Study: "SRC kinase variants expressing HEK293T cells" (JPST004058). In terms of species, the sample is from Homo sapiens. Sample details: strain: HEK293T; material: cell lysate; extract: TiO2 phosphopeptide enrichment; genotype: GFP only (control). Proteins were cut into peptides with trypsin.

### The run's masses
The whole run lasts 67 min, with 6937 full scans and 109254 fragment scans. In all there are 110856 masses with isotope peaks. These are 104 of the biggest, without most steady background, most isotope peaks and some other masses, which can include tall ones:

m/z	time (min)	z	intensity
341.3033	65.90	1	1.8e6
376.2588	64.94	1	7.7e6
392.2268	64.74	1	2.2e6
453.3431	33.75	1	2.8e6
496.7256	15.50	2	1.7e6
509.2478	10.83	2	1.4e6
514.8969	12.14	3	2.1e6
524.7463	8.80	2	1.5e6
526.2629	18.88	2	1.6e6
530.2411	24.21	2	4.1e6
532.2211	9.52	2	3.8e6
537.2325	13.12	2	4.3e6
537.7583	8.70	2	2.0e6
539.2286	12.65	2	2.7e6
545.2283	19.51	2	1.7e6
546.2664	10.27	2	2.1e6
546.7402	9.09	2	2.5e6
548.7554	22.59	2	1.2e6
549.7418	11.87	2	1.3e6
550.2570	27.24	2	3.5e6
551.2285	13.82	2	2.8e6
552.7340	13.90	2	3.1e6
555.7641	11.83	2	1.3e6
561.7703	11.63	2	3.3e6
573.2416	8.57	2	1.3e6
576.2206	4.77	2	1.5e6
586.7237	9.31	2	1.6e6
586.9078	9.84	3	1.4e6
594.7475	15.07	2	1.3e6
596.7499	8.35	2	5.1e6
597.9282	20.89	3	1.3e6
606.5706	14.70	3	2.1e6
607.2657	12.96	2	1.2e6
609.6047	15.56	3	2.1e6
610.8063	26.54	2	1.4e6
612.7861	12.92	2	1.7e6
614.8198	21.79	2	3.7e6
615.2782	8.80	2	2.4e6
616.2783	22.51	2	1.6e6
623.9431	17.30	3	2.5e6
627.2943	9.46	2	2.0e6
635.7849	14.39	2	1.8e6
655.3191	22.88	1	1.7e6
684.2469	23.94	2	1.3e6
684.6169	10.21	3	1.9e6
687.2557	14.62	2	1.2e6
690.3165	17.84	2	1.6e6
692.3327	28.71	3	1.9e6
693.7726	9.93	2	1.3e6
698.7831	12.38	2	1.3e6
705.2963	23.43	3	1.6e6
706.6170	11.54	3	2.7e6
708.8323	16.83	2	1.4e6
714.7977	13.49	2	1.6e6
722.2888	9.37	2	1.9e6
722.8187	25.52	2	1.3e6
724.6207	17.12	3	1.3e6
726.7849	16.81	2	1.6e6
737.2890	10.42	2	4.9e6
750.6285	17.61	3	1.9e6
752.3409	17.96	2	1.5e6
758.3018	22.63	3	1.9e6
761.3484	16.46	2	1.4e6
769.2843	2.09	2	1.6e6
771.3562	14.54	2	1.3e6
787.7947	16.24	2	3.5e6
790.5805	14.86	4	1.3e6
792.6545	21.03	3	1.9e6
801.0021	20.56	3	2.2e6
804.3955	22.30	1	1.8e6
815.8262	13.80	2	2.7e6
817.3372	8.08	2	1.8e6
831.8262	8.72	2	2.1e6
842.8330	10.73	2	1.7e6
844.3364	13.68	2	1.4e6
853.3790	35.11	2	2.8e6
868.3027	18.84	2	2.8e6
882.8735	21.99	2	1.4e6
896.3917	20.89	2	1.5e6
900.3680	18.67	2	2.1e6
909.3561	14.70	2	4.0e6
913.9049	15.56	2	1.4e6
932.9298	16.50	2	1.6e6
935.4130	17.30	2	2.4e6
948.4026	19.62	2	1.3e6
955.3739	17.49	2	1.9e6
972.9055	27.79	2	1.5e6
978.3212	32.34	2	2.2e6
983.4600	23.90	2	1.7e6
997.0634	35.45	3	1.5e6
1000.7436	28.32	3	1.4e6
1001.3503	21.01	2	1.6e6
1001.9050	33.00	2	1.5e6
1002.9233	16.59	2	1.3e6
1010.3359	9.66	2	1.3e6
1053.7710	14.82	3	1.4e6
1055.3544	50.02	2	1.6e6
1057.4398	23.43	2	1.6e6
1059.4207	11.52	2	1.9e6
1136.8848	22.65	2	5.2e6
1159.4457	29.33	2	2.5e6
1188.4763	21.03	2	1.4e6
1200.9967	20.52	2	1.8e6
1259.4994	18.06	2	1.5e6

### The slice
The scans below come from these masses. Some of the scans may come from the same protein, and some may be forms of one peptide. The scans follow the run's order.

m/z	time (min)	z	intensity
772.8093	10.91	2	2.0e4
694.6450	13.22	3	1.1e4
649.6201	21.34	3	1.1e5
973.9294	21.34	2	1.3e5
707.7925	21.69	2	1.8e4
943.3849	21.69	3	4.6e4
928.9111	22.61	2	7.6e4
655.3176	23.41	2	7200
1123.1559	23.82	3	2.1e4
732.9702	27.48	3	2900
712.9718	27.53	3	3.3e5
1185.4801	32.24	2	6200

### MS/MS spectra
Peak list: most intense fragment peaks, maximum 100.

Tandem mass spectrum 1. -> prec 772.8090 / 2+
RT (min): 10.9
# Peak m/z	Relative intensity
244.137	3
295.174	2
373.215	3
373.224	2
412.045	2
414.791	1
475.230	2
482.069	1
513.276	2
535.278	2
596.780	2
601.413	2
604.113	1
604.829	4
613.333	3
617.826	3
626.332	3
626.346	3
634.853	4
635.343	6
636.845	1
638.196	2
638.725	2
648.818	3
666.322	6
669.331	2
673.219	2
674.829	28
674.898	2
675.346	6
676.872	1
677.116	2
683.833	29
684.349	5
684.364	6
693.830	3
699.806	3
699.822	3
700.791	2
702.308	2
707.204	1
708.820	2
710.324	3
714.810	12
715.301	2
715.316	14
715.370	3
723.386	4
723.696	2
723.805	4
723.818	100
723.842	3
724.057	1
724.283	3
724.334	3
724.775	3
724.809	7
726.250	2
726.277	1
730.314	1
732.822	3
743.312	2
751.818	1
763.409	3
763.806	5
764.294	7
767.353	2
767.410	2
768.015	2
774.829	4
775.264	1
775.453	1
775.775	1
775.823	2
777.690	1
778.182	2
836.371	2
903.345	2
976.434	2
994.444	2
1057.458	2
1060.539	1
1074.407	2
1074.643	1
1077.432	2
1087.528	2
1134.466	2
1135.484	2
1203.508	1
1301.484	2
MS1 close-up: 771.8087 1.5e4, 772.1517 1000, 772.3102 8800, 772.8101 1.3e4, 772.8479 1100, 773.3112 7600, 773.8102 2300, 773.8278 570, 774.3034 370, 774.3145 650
Top hit: no confident match

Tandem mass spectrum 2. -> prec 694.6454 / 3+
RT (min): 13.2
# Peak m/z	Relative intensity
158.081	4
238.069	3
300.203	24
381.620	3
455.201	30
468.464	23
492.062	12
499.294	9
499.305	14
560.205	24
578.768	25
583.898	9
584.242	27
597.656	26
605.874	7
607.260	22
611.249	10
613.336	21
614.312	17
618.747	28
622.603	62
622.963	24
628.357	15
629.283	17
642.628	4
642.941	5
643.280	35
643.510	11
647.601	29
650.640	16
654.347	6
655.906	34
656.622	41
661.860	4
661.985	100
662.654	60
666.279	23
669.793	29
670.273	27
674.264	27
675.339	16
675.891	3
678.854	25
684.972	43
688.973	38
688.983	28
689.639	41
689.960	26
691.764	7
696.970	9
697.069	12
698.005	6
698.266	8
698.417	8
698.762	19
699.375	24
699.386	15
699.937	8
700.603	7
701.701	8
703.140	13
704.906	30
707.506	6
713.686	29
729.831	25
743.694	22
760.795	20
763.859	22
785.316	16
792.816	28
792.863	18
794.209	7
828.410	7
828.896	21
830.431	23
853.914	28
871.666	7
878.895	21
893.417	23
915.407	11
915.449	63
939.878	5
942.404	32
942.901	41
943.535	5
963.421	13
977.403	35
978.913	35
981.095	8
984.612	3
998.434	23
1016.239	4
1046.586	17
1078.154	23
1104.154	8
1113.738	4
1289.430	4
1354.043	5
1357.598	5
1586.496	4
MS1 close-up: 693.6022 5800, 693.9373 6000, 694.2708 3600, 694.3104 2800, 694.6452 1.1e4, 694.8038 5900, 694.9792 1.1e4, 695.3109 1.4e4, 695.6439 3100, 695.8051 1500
Top hit: KQAREES[+79.9663]EESEAEPVQR
Confidence: highly likely, 90%
Also possible: none close
Source protein: HIRA-interacting protein 3 (HIRIP3, Q9BW71)
Peak identities: y4 = 499.29, y6 = 699.38, y7 = 828.41, y8 = 915.45, y16^2 = 977.40, b5 = 613.34, b7^2 = 455.20, b9^2 = 584.24, b10-H3PO4^2 = 578.77, b10-H2O^2 = 618.75, b11-H3PO4^2 = 643.28, a3 = 300.20, p-H3PO4^3 = 661.99, p-NH3^3 = 688.97

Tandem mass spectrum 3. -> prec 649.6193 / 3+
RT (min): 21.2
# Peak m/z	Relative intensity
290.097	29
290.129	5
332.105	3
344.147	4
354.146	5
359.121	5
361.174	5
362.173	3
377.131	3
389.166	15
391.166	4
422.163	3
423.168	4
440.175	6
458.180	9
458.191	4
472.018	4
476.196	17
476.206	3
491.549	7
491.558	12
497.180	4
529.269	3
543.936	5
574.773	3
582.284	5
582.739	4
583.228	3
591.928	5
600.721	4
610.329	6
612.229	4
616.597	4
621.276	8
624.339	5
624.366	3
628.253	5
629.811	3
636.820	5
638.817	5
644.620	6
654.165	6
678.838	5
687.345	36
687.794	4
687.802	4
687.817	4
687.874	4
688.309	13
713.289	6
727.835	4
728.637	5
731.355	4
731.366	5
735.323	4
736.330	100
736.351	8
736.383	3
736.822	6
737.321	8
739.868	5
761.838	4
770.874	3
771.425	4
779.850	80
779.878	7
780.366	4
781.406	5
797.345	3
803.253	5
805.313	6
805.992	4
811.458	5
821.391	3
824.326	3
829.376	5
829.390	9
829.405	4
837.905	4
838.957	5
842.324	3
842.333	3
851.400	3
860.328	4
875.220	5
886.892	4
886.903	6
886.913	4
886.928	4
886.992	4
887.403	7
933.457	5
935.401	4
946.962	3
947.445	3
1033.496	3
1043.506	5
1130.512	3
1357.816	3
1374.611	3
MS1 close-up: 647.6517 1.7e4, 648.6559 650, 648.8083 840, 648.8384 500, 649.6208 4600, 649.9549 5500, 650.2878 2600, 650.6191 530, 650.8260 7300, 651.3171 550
Top hit: SSDVSPPLGQHETGGS[+79.9663]PSK
Confidence: more likely than not, 70%
Also possible: SSDVSPPLGQHETGGSPS[+79.9663]K (less likely, 15%); SSDVSPPLGQHET[+79.9663]GGSPSK (less likely, 10%)
Positional isomers that this scan does not fully resolve.
Source protein: Serine/threonine-protein kinase Nek1 (NEK1, Q96PY6)
Peak identities under the best match: y6 = 612.23, y7 = 713.29, y8 = 842.33, y11^2 = 582.74, y13 = 1374.61, y13^2 = 687.80, y14^2 = 736.33, y15^2 = 779.85, y16^2 = 829.38, y17^2 = 886.89, b3 = 290.10, b4 = 389.17, b5 = 476.20, y8-H2O = 824.33, y13-H3PO4^2 = 638.82, y14-H3PO4^2 = 687.35, y17-H3PO4^2 = 837.91, b5-H2O = 458.19, b14-H2O^2 = 687.82, b14-NH3^2 = 688.31

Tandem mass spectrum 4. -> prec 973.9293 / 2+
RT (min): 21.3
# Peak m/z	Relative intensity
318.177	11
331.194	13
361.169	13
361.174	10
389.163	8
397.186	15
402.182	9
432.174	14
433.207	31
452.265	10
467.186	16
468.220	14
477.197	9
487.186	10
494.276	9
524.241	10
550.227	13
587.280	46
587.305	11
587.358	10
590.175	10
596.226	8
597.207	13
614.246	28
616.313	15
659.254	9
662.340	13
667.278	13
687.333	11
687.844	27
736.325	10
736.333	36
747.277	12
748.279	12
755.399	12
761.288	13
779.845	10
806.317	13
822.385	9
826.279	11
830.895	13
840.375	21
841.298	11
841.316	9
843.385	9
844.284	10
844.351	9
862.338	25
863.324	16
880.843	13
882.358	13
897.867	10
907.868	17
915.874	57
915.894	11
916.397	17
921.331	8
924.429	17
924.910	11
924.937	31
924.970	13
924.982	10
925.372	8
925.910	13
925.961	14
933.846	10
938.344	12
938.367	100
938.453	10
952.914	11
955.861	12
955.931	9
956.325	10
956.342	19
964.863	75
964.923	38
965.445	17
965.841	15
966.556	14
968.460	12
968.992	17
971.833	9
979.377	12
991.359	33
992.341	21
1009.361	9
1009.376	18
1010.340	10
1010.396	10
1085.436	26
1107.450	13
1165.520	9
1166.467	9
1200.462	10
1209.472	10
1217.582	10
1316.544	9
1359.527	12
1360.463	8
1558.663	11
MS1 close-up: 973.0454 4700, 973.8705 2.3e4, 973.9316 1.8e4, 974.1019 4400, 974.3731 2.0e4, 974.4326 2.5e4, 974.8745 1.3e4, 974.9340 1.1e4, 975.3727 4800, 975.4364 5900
Top hit: SSDVSPPLGQHETGGS[+79.9663]PSK
Confidence: about even, 50%
Also possible: SSDVSPPLGQHET[+79.9663]GGSPSK (about even, 40%)
Positional isomers that this scan does not fully resolve.
Source protein: Serine/threonine-protein kinase Nek1 (NEK1, Q96PY6)
Peak identities under the best match: y3 = 331.19, y9 = 979.38, y10 = 1107.45, y14^2 = 736.33, y15 = 1558.66, y15^2 = 779.85, b4 = 389.16, b10 = 968.46, y14-H3PO4^2 = 687.33, b9-H2O = 822.39, a4 = 361.17, p-H3PO4^2 = 924.94, p-H2O^2 = 964.92

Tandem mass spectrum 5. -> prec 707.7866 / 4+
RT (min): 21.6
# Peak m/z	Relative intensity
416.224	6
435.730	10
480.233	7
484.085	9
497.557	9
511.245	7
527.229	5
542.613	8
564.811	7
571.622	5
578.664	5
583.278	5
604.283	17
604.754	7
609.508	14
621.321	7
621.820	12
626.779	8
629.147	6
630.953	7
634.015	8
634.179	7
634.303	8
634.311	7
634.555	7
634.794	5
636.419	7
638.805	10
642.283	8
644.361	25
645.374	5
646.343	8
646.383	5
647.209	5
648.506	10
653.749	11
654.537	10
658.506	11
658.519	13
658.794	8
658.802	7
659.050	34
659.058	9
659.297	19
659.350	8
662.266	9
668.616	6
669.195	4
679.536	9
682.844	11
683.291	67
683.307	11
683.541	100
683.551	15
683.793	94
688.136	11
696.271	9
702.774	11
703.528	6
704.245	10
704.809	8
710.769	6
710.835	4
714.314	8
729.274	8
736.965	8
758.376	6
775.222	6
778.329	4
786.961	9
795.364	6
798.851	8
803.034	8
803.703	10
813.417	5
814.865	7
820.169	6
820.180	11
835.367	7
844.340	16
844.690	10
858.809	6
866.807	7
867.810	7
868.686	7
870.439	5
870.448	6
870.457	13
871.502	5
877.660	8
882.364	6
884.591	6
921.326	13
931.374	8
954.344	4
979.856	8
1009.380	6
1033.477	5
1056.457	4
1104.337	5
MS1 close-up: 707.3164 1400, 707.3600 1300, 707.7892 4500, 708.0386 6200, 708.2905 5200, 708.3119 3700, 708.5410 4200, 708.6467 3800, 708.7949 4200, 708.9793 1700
Top hit: unidentified

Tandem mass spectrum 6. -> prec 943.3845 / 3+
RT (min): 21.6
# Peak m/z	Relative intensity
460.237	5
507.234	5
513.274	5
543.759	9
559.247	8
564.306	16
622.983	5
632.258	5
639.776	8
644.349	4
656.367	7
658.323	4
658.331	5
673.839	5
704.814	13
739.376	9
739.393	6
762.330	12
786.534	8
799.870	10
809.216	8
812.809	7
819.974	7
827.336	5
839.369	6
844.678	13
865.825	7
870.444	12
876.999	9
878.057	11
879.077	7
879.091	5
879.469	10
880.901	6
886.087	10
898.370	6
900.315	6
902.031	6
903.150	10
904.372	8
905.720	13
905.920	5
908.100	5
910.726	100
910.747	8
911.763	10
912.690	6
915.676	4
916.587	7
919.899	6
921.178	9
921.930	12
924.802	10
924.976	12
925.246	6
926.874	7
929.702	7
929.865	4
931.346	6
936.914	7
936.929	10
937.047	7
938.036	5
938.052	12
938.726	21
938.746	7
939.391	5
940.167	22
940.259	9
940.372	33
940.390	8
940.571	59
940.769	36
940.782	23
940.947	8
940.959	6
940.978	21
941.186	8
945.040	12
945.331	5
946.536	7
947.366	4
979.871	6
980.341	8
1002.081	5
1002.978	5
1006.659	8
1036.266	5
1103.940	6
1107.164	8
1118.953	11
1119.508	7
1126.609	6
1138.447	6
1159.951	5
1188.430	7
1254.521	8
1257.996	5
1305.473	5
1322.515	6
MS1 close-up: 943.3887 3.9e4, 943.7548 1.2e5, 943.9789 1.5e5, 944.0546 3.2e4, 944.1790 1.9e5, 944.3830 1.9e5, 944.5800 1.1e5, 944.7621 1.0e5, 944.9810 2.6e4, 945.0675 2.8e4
Top hit: unidentified

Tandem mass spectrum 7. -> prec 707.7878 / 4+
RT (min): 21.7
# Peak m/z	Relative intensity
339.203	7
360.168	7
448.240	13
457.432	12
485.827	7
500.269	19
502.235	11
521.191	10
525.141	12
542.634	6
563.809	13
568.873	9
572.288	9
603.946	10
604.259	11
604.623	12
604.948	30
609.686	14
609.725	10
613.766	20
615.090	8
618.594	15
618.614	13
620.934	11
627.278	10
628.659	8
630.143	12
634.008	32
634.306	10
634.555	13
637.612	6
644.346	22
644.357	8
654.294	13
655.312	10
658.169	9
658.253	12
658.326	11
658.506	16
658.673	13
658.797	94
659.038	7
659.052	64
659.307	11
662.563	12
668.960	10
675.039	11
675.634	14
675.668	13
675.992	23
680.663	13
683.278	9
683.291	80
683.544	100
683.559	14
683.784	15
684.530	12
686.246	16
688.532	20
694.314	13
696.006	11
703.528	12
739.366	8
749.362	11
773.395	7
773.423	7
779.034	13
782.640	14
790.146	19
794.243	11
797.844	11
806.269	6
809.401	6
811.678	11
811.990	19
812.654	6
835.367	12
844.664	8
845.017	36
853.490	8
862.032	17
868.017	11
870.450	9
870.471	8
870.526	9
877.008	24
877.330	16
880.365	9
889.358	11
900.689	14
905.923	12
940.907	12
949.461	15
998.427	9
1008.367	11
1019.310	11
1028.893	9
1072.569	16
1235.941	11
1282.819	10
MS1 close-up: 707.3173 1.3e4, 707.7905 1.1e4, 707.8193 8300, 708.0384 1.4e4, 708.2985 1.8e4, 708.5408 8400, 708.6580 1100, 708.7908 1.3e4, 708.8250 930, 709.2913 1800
Top hit: KAPS[+79.9663]ASDS[+79.9663]DSKADS[+79.9663]DGAKPEPVAMAR
Confidence: less likely, 20%
Also possible: KAPS[+79.9663]AS[+79.9663]DSDSKADS[+79.9663]DGAKPEPVAMAR (less likely, 15%); KAPSAS[+79.9663]DS[+79.9663]DSKADS[+79.9663]DGAKPEPVAMAR (less likely, 15%); KAPS[+79.9663]ASDSDS[+79.9663]KADS[+79.9663]DGAKPEPVAMAR (less likely, 5%)
Positional isomers that this scan does not fully resolve.
Source protein: Hepatoma-derived growth factor-related protein 2 (HDGFL2, Q7Z4V5), if the peptide is right
Peak identities under the best match: y4 = 448.24, y6 = 644.36, y7 = 773.40, y8 = 870.45, y11^2 = 563.81, y15^2 = 797.84, y17^3 = 603.95, y23^3 = 844.66, y24^3 = 877.01, y25^3 = 900.69, b9 = 1019.31, b14^2 = 794.24, y3-NH3 = 360.17, b6-H2O = 604.26, b10-H3PO4 = 1008.37, p-H3PO4^4 = 683.29, p-NH3^4 = 703.53, p-H3PO4^4+i = 683.54

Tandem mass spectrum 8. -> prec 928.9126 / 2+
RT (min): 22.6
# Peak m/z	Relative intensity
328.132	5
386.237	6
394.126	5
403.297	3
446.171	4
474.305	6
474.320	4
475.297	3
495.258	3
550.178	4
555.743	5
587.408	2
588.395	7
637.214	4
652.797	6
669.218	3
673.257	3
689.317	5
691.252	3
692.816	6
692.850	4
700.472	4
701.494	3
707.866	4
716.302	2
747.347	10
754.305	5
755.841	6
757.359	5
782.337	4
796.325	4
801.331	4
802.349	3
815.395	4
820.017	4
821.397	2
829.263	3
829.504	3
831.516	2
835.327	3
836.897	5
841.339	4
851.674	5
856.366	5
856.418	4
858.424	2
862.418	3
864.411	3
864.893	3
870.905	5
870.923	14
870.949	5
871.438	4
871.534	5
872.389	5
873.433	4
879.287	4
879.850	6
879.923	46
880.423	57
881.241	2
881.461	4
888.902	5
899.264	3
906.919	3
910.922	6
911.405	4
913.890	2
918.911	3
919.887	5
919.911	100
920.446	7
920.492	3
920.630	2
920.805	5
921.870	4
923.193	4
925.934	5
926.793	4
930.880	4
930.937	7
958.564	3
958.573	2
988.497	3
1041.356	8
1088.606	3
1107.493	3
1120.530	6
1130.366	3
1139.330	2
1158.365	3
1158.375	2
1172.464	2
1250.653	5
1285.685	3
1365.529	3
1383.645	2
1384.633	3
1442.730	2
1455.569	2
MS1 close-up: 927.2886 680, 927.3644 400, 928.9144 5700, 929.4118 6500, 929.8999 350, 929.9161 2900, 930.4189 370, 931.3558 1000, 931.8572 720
Top hit: ESEQES[+79.9663]EEEILAQKK
Confidence: almost certain, 98%
Also possible: none close
Source protein: HIRA-interacting protein 3 (HIRIP3, Q9BW71)
Peak identities: y4 = 474.31, y6 = 700.47, y7 = 829.50, y8 = 958.56, y11 = 1383.65, b7 = 899.26, y3-NH3 = 386.24, y11-H3PO4 = 1285.69, y12-H2O^2 = 747.35, y14-H3PO4^2 = 815.40, b7-H2O = 881.24, b9-H2O = 1139.33, b10-H3PO4 = 1172.46, b11-H2O = 1365.53, p-H3PO4^2 = 879.92, p-H2O^2 = 919.91, p-H3PO4^2+i = 880.42

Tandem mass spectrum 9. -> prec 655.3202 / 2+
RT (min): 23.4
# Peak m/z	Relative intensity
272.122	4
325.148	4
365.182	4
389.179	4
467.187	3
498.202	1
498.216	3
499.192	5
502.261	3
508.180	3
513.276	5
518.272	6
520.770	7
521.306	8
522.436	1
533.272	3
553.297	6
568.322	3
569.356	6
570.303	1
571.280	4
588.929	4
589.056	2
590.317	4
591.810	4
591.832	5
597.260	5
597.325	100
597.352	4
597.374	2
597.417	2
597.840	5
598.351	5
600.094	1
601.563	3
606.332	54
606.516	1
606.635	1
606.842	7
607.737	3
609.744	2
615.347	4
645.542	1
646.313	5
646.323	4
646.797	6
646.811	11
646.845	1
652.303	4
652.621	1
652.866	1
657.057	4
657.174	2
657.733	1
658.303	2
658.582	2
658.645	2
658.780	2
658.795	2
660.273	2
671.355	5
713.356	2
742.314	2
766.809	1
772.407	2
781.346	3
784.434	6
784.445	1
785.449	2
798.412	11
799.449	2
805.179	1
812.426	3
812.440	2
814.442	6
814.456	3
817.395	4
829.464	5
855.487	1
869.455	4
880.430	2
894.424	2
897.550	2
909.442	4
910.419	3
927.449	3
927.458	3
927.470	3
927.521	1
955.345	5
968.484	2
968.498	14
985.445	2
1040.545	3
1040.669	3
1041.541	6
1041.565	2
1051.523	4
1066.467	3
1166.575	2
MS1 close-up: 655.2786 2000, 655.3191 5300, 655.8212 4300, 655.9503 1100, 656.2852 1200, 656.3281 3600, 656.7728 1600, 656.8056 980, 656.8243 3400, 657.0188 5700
Top hit: APRPFGSVSS[+79.9663]PK
Confidence: more likely than not, 65%
Also possible: APRPFGSVS[+79.9663]SPK (less likely, 30%)
Positional isomers that this scan does not fully resolve.
Source protein: PDZ and LIM domain protein 5 (PDLIM5, Q96HC4)
Peak identities under the best match: y4 = 498.20, y5 = 597.26, y9 = 985.45, y10^2 = 571.28, b8 = 812.44, b10 = 1066.47, b10-H3PO4 = 968.50, b11-H3PO4^2 = 533.27, a8 = 784.45, p-H3PO4^2 = 606.33, p-H2O^2 = 646.31, p-NH3^2 = 646.81

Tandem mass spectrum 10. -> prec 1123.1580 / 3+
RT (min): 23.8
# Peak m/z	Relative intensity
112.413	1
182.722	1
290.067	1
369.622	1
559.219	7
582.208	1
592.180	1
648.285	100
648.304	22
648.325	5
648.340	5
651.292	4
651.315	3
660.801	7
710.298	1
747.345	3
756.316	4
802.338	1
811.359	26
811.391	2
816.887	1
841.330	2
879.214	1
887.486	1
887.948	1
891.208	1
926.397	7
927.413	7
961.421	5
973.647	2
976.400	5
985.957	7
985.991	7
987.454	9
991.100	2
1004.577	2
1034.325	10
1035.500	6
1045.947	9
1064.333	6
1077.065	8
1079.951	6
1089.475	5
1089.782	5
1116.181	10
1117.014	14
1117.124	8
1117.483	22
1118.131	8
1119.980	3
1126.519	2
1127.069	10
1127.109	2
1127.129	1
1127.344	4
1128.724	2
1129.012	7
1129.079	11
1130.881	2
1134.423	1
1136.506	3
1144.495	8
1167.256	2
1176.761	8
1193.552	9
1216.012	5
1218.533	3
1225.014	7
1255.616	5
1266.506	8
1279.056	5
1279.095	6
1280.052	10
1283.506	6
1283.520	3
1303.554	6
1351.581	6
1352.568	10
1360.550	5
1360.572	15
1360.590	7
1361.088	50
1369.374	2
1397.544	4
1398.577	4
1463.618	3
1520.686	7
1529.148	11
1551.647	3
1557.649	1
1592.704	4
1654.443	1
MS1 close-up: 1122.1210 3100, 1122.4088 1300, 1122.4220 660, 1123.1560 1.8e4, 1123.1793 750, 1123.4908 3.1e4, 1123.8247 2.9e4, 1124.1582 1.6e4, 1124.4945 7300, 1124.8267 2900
Top hit: NAEQN[+0.9840]GPVDGQGDNPGPQAAEQGTDTAVPSDSDK
Confidence: more likely than not, 80%
Also possible: N[+0.9840]AEQNGPVDGQGDNPGPQAAEQGTDTAVPSDSDK (less likely, 10%)
Positional isomers that this scan does not fully resolve.
Source protein: Heat shock 70 kDa protein 4 (HSPA4, P34932)
Peak identities under the best match: y6 = 648.29, y7 = 747.35, y13^2 = 660.80, y15 = 1520.69, y20^2 = 985.96, y23^2 = 1129.01, y26^2 = 1279.06, b8 = 811.36, b9 = 926.40, b13 = 1283.52, b14 = 1397.54, b16 = 1551.65, y13-NH3 = 1303.55, y23-H2O^2 = 1119.98, b13-NH3 = 1266.51, p-NH3^3 = 1117.48

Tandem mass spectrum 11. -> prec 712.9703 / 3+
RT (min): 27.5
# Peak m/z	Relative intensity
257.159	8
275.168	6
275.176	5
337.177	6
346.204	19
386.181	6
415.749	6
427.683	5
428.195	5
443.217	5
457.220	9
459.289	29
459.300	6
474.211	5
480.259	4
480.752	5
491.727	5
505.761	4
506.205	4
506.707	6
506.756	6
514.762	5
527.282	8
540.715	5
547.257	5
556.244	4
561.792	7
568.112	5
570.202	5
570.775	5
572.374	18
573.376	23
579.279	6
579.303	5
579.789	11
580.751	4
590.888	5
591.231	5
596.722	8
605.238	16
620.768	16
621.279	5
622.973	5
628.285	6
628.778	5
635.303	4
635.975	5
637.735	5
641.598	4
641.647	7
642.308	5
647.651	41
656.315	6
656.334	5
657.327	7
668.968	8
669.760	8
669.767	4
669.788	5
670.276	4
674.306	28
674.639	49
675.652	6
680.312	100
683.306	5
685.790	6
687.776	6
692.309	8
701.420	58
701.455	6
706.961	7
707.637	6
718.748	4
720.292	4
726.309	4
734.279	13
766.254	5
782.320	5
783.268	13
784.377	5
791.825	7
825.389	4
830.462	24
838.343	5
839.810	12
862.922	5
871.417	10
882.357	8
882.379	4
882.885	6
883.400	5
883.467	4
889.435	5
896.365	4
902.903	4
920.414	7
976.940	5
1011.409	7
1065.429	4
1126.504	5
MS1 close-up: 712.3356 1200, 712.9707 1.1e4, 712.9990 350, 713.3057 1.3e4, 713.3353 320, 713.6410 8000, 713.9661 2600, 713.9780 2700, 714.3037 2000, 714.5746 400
Top hit: S[+79.9663]LKESEQES[+79.9663]EEEILAQK
Confidence: more likely than not, 80%
Also possible: SLKES[+79.9663]EQES[+79.9663]EEEILAQK (less likely, 20%)
Positional isomers that this scan does not fully resolve.
Source protein: HIRA-interacting protein 3 (HIRIP3, Q9BW71)
Peak identities under the best match: y2 = 275.17, y3 = 346.20, y4 = 459.29, y5 = 572.37, y6 = 701.42, y7 = 830.46, y8^2 = 480.26, y9 = 1126.50, y10^2 = 628.29, y11^2 = 692.31, b7 = 882.36, b8 = 1011.41, b8^2 = 506.21, b11^2 = 718.75, b12^2 = 783.27, b13^2 = 839.81, b14^2 = 896.37, y2-H2O = 257.16, y9-H3PO4^2 = 514.76, y10-H3PO4^2 = 579.28, y11-H2O^2 = 683.31, y13-NH3^2 = 791.83, y15-NH3^2 = 920.41, y16-NH3^2 = 976.94, b5-H3PO4 = 527.28, b6-H3PO4 = 656.33, b7-H3PO4 = 784.38, b8-H3PO4^2 = 457.22, b9-H3PO4^2 = 540.72, b10-H3PO4^2 = 605.24, b11-H3PO4^2 = 669.76, b12-H3PO4^2 = 734.28, b15-H3PO4^2 = 882.89, p-H3PO4^3 = 680.31, p-H2O^3 = 706.96

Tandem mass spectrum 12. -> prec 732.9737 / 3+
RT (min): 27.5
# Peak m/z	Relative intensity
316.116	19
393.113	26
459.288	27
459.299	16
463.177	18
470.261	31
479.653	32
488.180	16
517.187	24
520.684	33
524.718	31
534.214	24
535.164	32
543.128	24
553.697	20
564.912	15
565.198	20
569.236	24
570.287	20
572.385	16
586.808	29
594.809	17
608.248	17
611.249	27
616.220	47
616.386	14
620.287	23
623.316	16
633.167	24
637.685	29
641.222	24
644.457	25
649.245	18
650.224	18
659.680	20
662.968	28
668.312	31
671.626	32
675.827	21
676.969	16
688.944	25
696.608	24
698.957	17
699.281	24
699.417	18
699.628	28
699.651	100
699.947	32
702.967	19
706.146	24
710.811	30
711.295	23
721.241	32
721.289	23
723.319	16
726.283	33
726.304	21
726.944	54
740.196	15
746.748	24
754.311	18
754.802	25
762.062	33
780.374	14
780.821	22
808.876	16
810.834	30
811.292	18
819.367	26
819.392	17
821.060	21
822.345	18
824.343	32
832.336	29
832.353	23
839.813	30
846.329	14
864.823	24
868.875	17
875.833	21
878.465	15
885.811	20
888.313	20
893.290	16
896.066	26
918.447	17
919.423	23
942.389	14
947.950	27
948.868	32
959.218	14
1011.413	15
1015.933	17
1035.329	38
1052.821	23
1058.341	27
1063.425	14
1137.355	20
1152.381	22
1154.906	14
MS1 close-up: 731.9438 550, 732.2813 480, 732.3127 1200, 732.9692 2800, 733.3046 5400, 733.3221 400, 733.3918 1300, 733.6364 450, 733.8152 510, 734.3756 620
Top hit: ADEFADQS[+79.9663]PGNLS[+79.9663]SSSLRR
Confidence: less likely, 15%
Also possible: ADEFADQS[+79.9663]PGNLSS[+79.9663]SSLRR (less likely, 15%); ADEFADQS[+79.9663]PGNLSSSS[+79.9663]LRR (less likely, 15%); ADEFADQS[+79.9663]PGNLSSS[+79.9663]SLRR (less likely, 15%)
Positional isomers that this scan does not fully resolve.
Source protein: Protein aurora borealis (BORA, Q6PGQ7), if the peptide is right
Peak identities under the best match: y12^2 = 710.81, y14^2 = 832.35, y18^2 = 1063.43, b3 = 316.12, b4 = 463.18, b5 = 534.21, b6 = 649.25, b8-H3PO4 = 846.33

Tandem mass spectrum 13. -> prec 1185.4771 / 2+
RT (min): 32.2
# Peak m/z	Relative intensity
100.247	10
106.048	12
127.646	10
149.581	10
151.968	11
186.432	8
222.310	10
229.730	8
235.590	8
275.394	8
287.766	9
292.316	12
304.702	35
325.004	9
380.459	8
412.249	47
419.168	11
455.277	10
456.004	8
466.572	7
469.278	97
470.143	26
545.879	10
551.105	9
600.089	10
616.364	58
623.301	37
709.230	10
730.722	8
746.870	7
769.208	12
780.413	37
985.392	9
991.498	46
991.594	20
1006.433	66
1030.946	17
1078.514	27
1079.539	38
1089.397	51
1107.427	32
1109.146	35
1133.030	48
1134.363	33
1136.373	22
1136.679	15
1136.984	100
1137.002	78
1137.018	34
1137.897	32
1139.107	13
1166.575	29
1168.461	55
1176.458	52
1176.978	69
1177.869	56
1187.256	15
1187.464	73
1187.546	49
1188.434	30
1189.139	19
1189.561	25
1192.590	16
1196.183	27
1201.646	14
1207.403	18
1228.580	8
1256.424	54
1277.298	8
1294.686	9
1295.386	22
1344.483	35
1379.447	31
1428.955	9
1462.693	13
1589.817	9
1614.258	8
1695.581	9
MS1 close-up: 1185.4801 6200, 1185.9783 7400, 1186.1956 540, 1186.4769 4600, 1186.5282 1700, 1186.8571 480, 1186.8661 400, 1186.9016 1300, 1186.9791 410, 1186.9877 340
Top hit: FNSESESGS[+79.9663]EASSPDYFGPPAK
Confidence: less likely, 25%
Also possible: FNSESES[+79.9663]GSEASSPDYFGPPAK (less likely, 20%); FNSESESGSEAS[+79.9663]SPDYFGPPAK (less likely, 15%); FNSES[+79.9663]ESGSEASSPDYFGPPAK (less likely, 15%)
Positional isomers that this scan does not fully resolve.
Source protein: HIRA-interacting protein 3 (HIRIP3, Q9BW71), if the peptide is right
Peak identities under the best match: y4 = 412.25, y5 = 469.28, y9 = 991.50, y10 = 1078.51, b10 = 1134.36, b13 = 1379.45, b11-H3PO4 = 1107.43, p-H2O^2 = 1176.46, p-NH3^2 = 1176.98

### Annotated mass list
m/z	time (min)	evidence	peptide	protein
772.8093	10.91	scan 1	not assigned	-
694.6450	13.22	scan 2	KQAREES[+79.9663]EESEAEPVQR	HIRIP3
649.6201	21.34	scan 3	SSDVSPPLGQHETGGS[+79.9663]PSK (site uncertain)	NEK1
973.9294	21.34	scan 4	SSDVSPPLGQHETGGS[+79.9663]PSK (site uncertain)	NEK1
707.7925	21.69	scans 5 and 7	KAPS[+79.9663]ASDS[+79.9663]DSKADS[+79.9663]DGAKPEPVAMAR (only a guess)	HDGFL2, if the peptide is right
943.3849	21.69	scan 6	not assigned	-
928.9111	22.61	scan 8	ESEQES[+79.9663]EEEILAQKK	HIRIP3
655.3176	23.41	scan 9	APRPFGSVSS[+79.9663]PK (site uncertain)	PDLIM5
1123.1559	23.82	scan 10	NAEQN[+0.9840]GPVDGQGDNPGPQAAEQGTDTAVPSDSDK (site uncertain)	HSPA4
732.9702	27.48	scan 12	ADEFADQS[+79.9663]PGNLS[+79.9663]SSSLRR (only a guess)	BORA, if the peptide is right
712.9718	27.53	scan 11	S[+79.9663]LKESEQES[+79.9663]EEEILAQK (site uncertain)	HIRIP3
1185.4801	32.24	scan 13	FNSESESGS[+79.9663]EASSPDYFGPPAK (only a guess)	HIRIP3, if the peptide is right

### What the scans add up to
- Scans 2, 8 and 11: 3 peptides of HIRA-interacting protein 3 (HIRIP3, Q9BW71). These scans cover residues 190-206 and 219-236 of its 556 residues. Scan 13 may belong here too.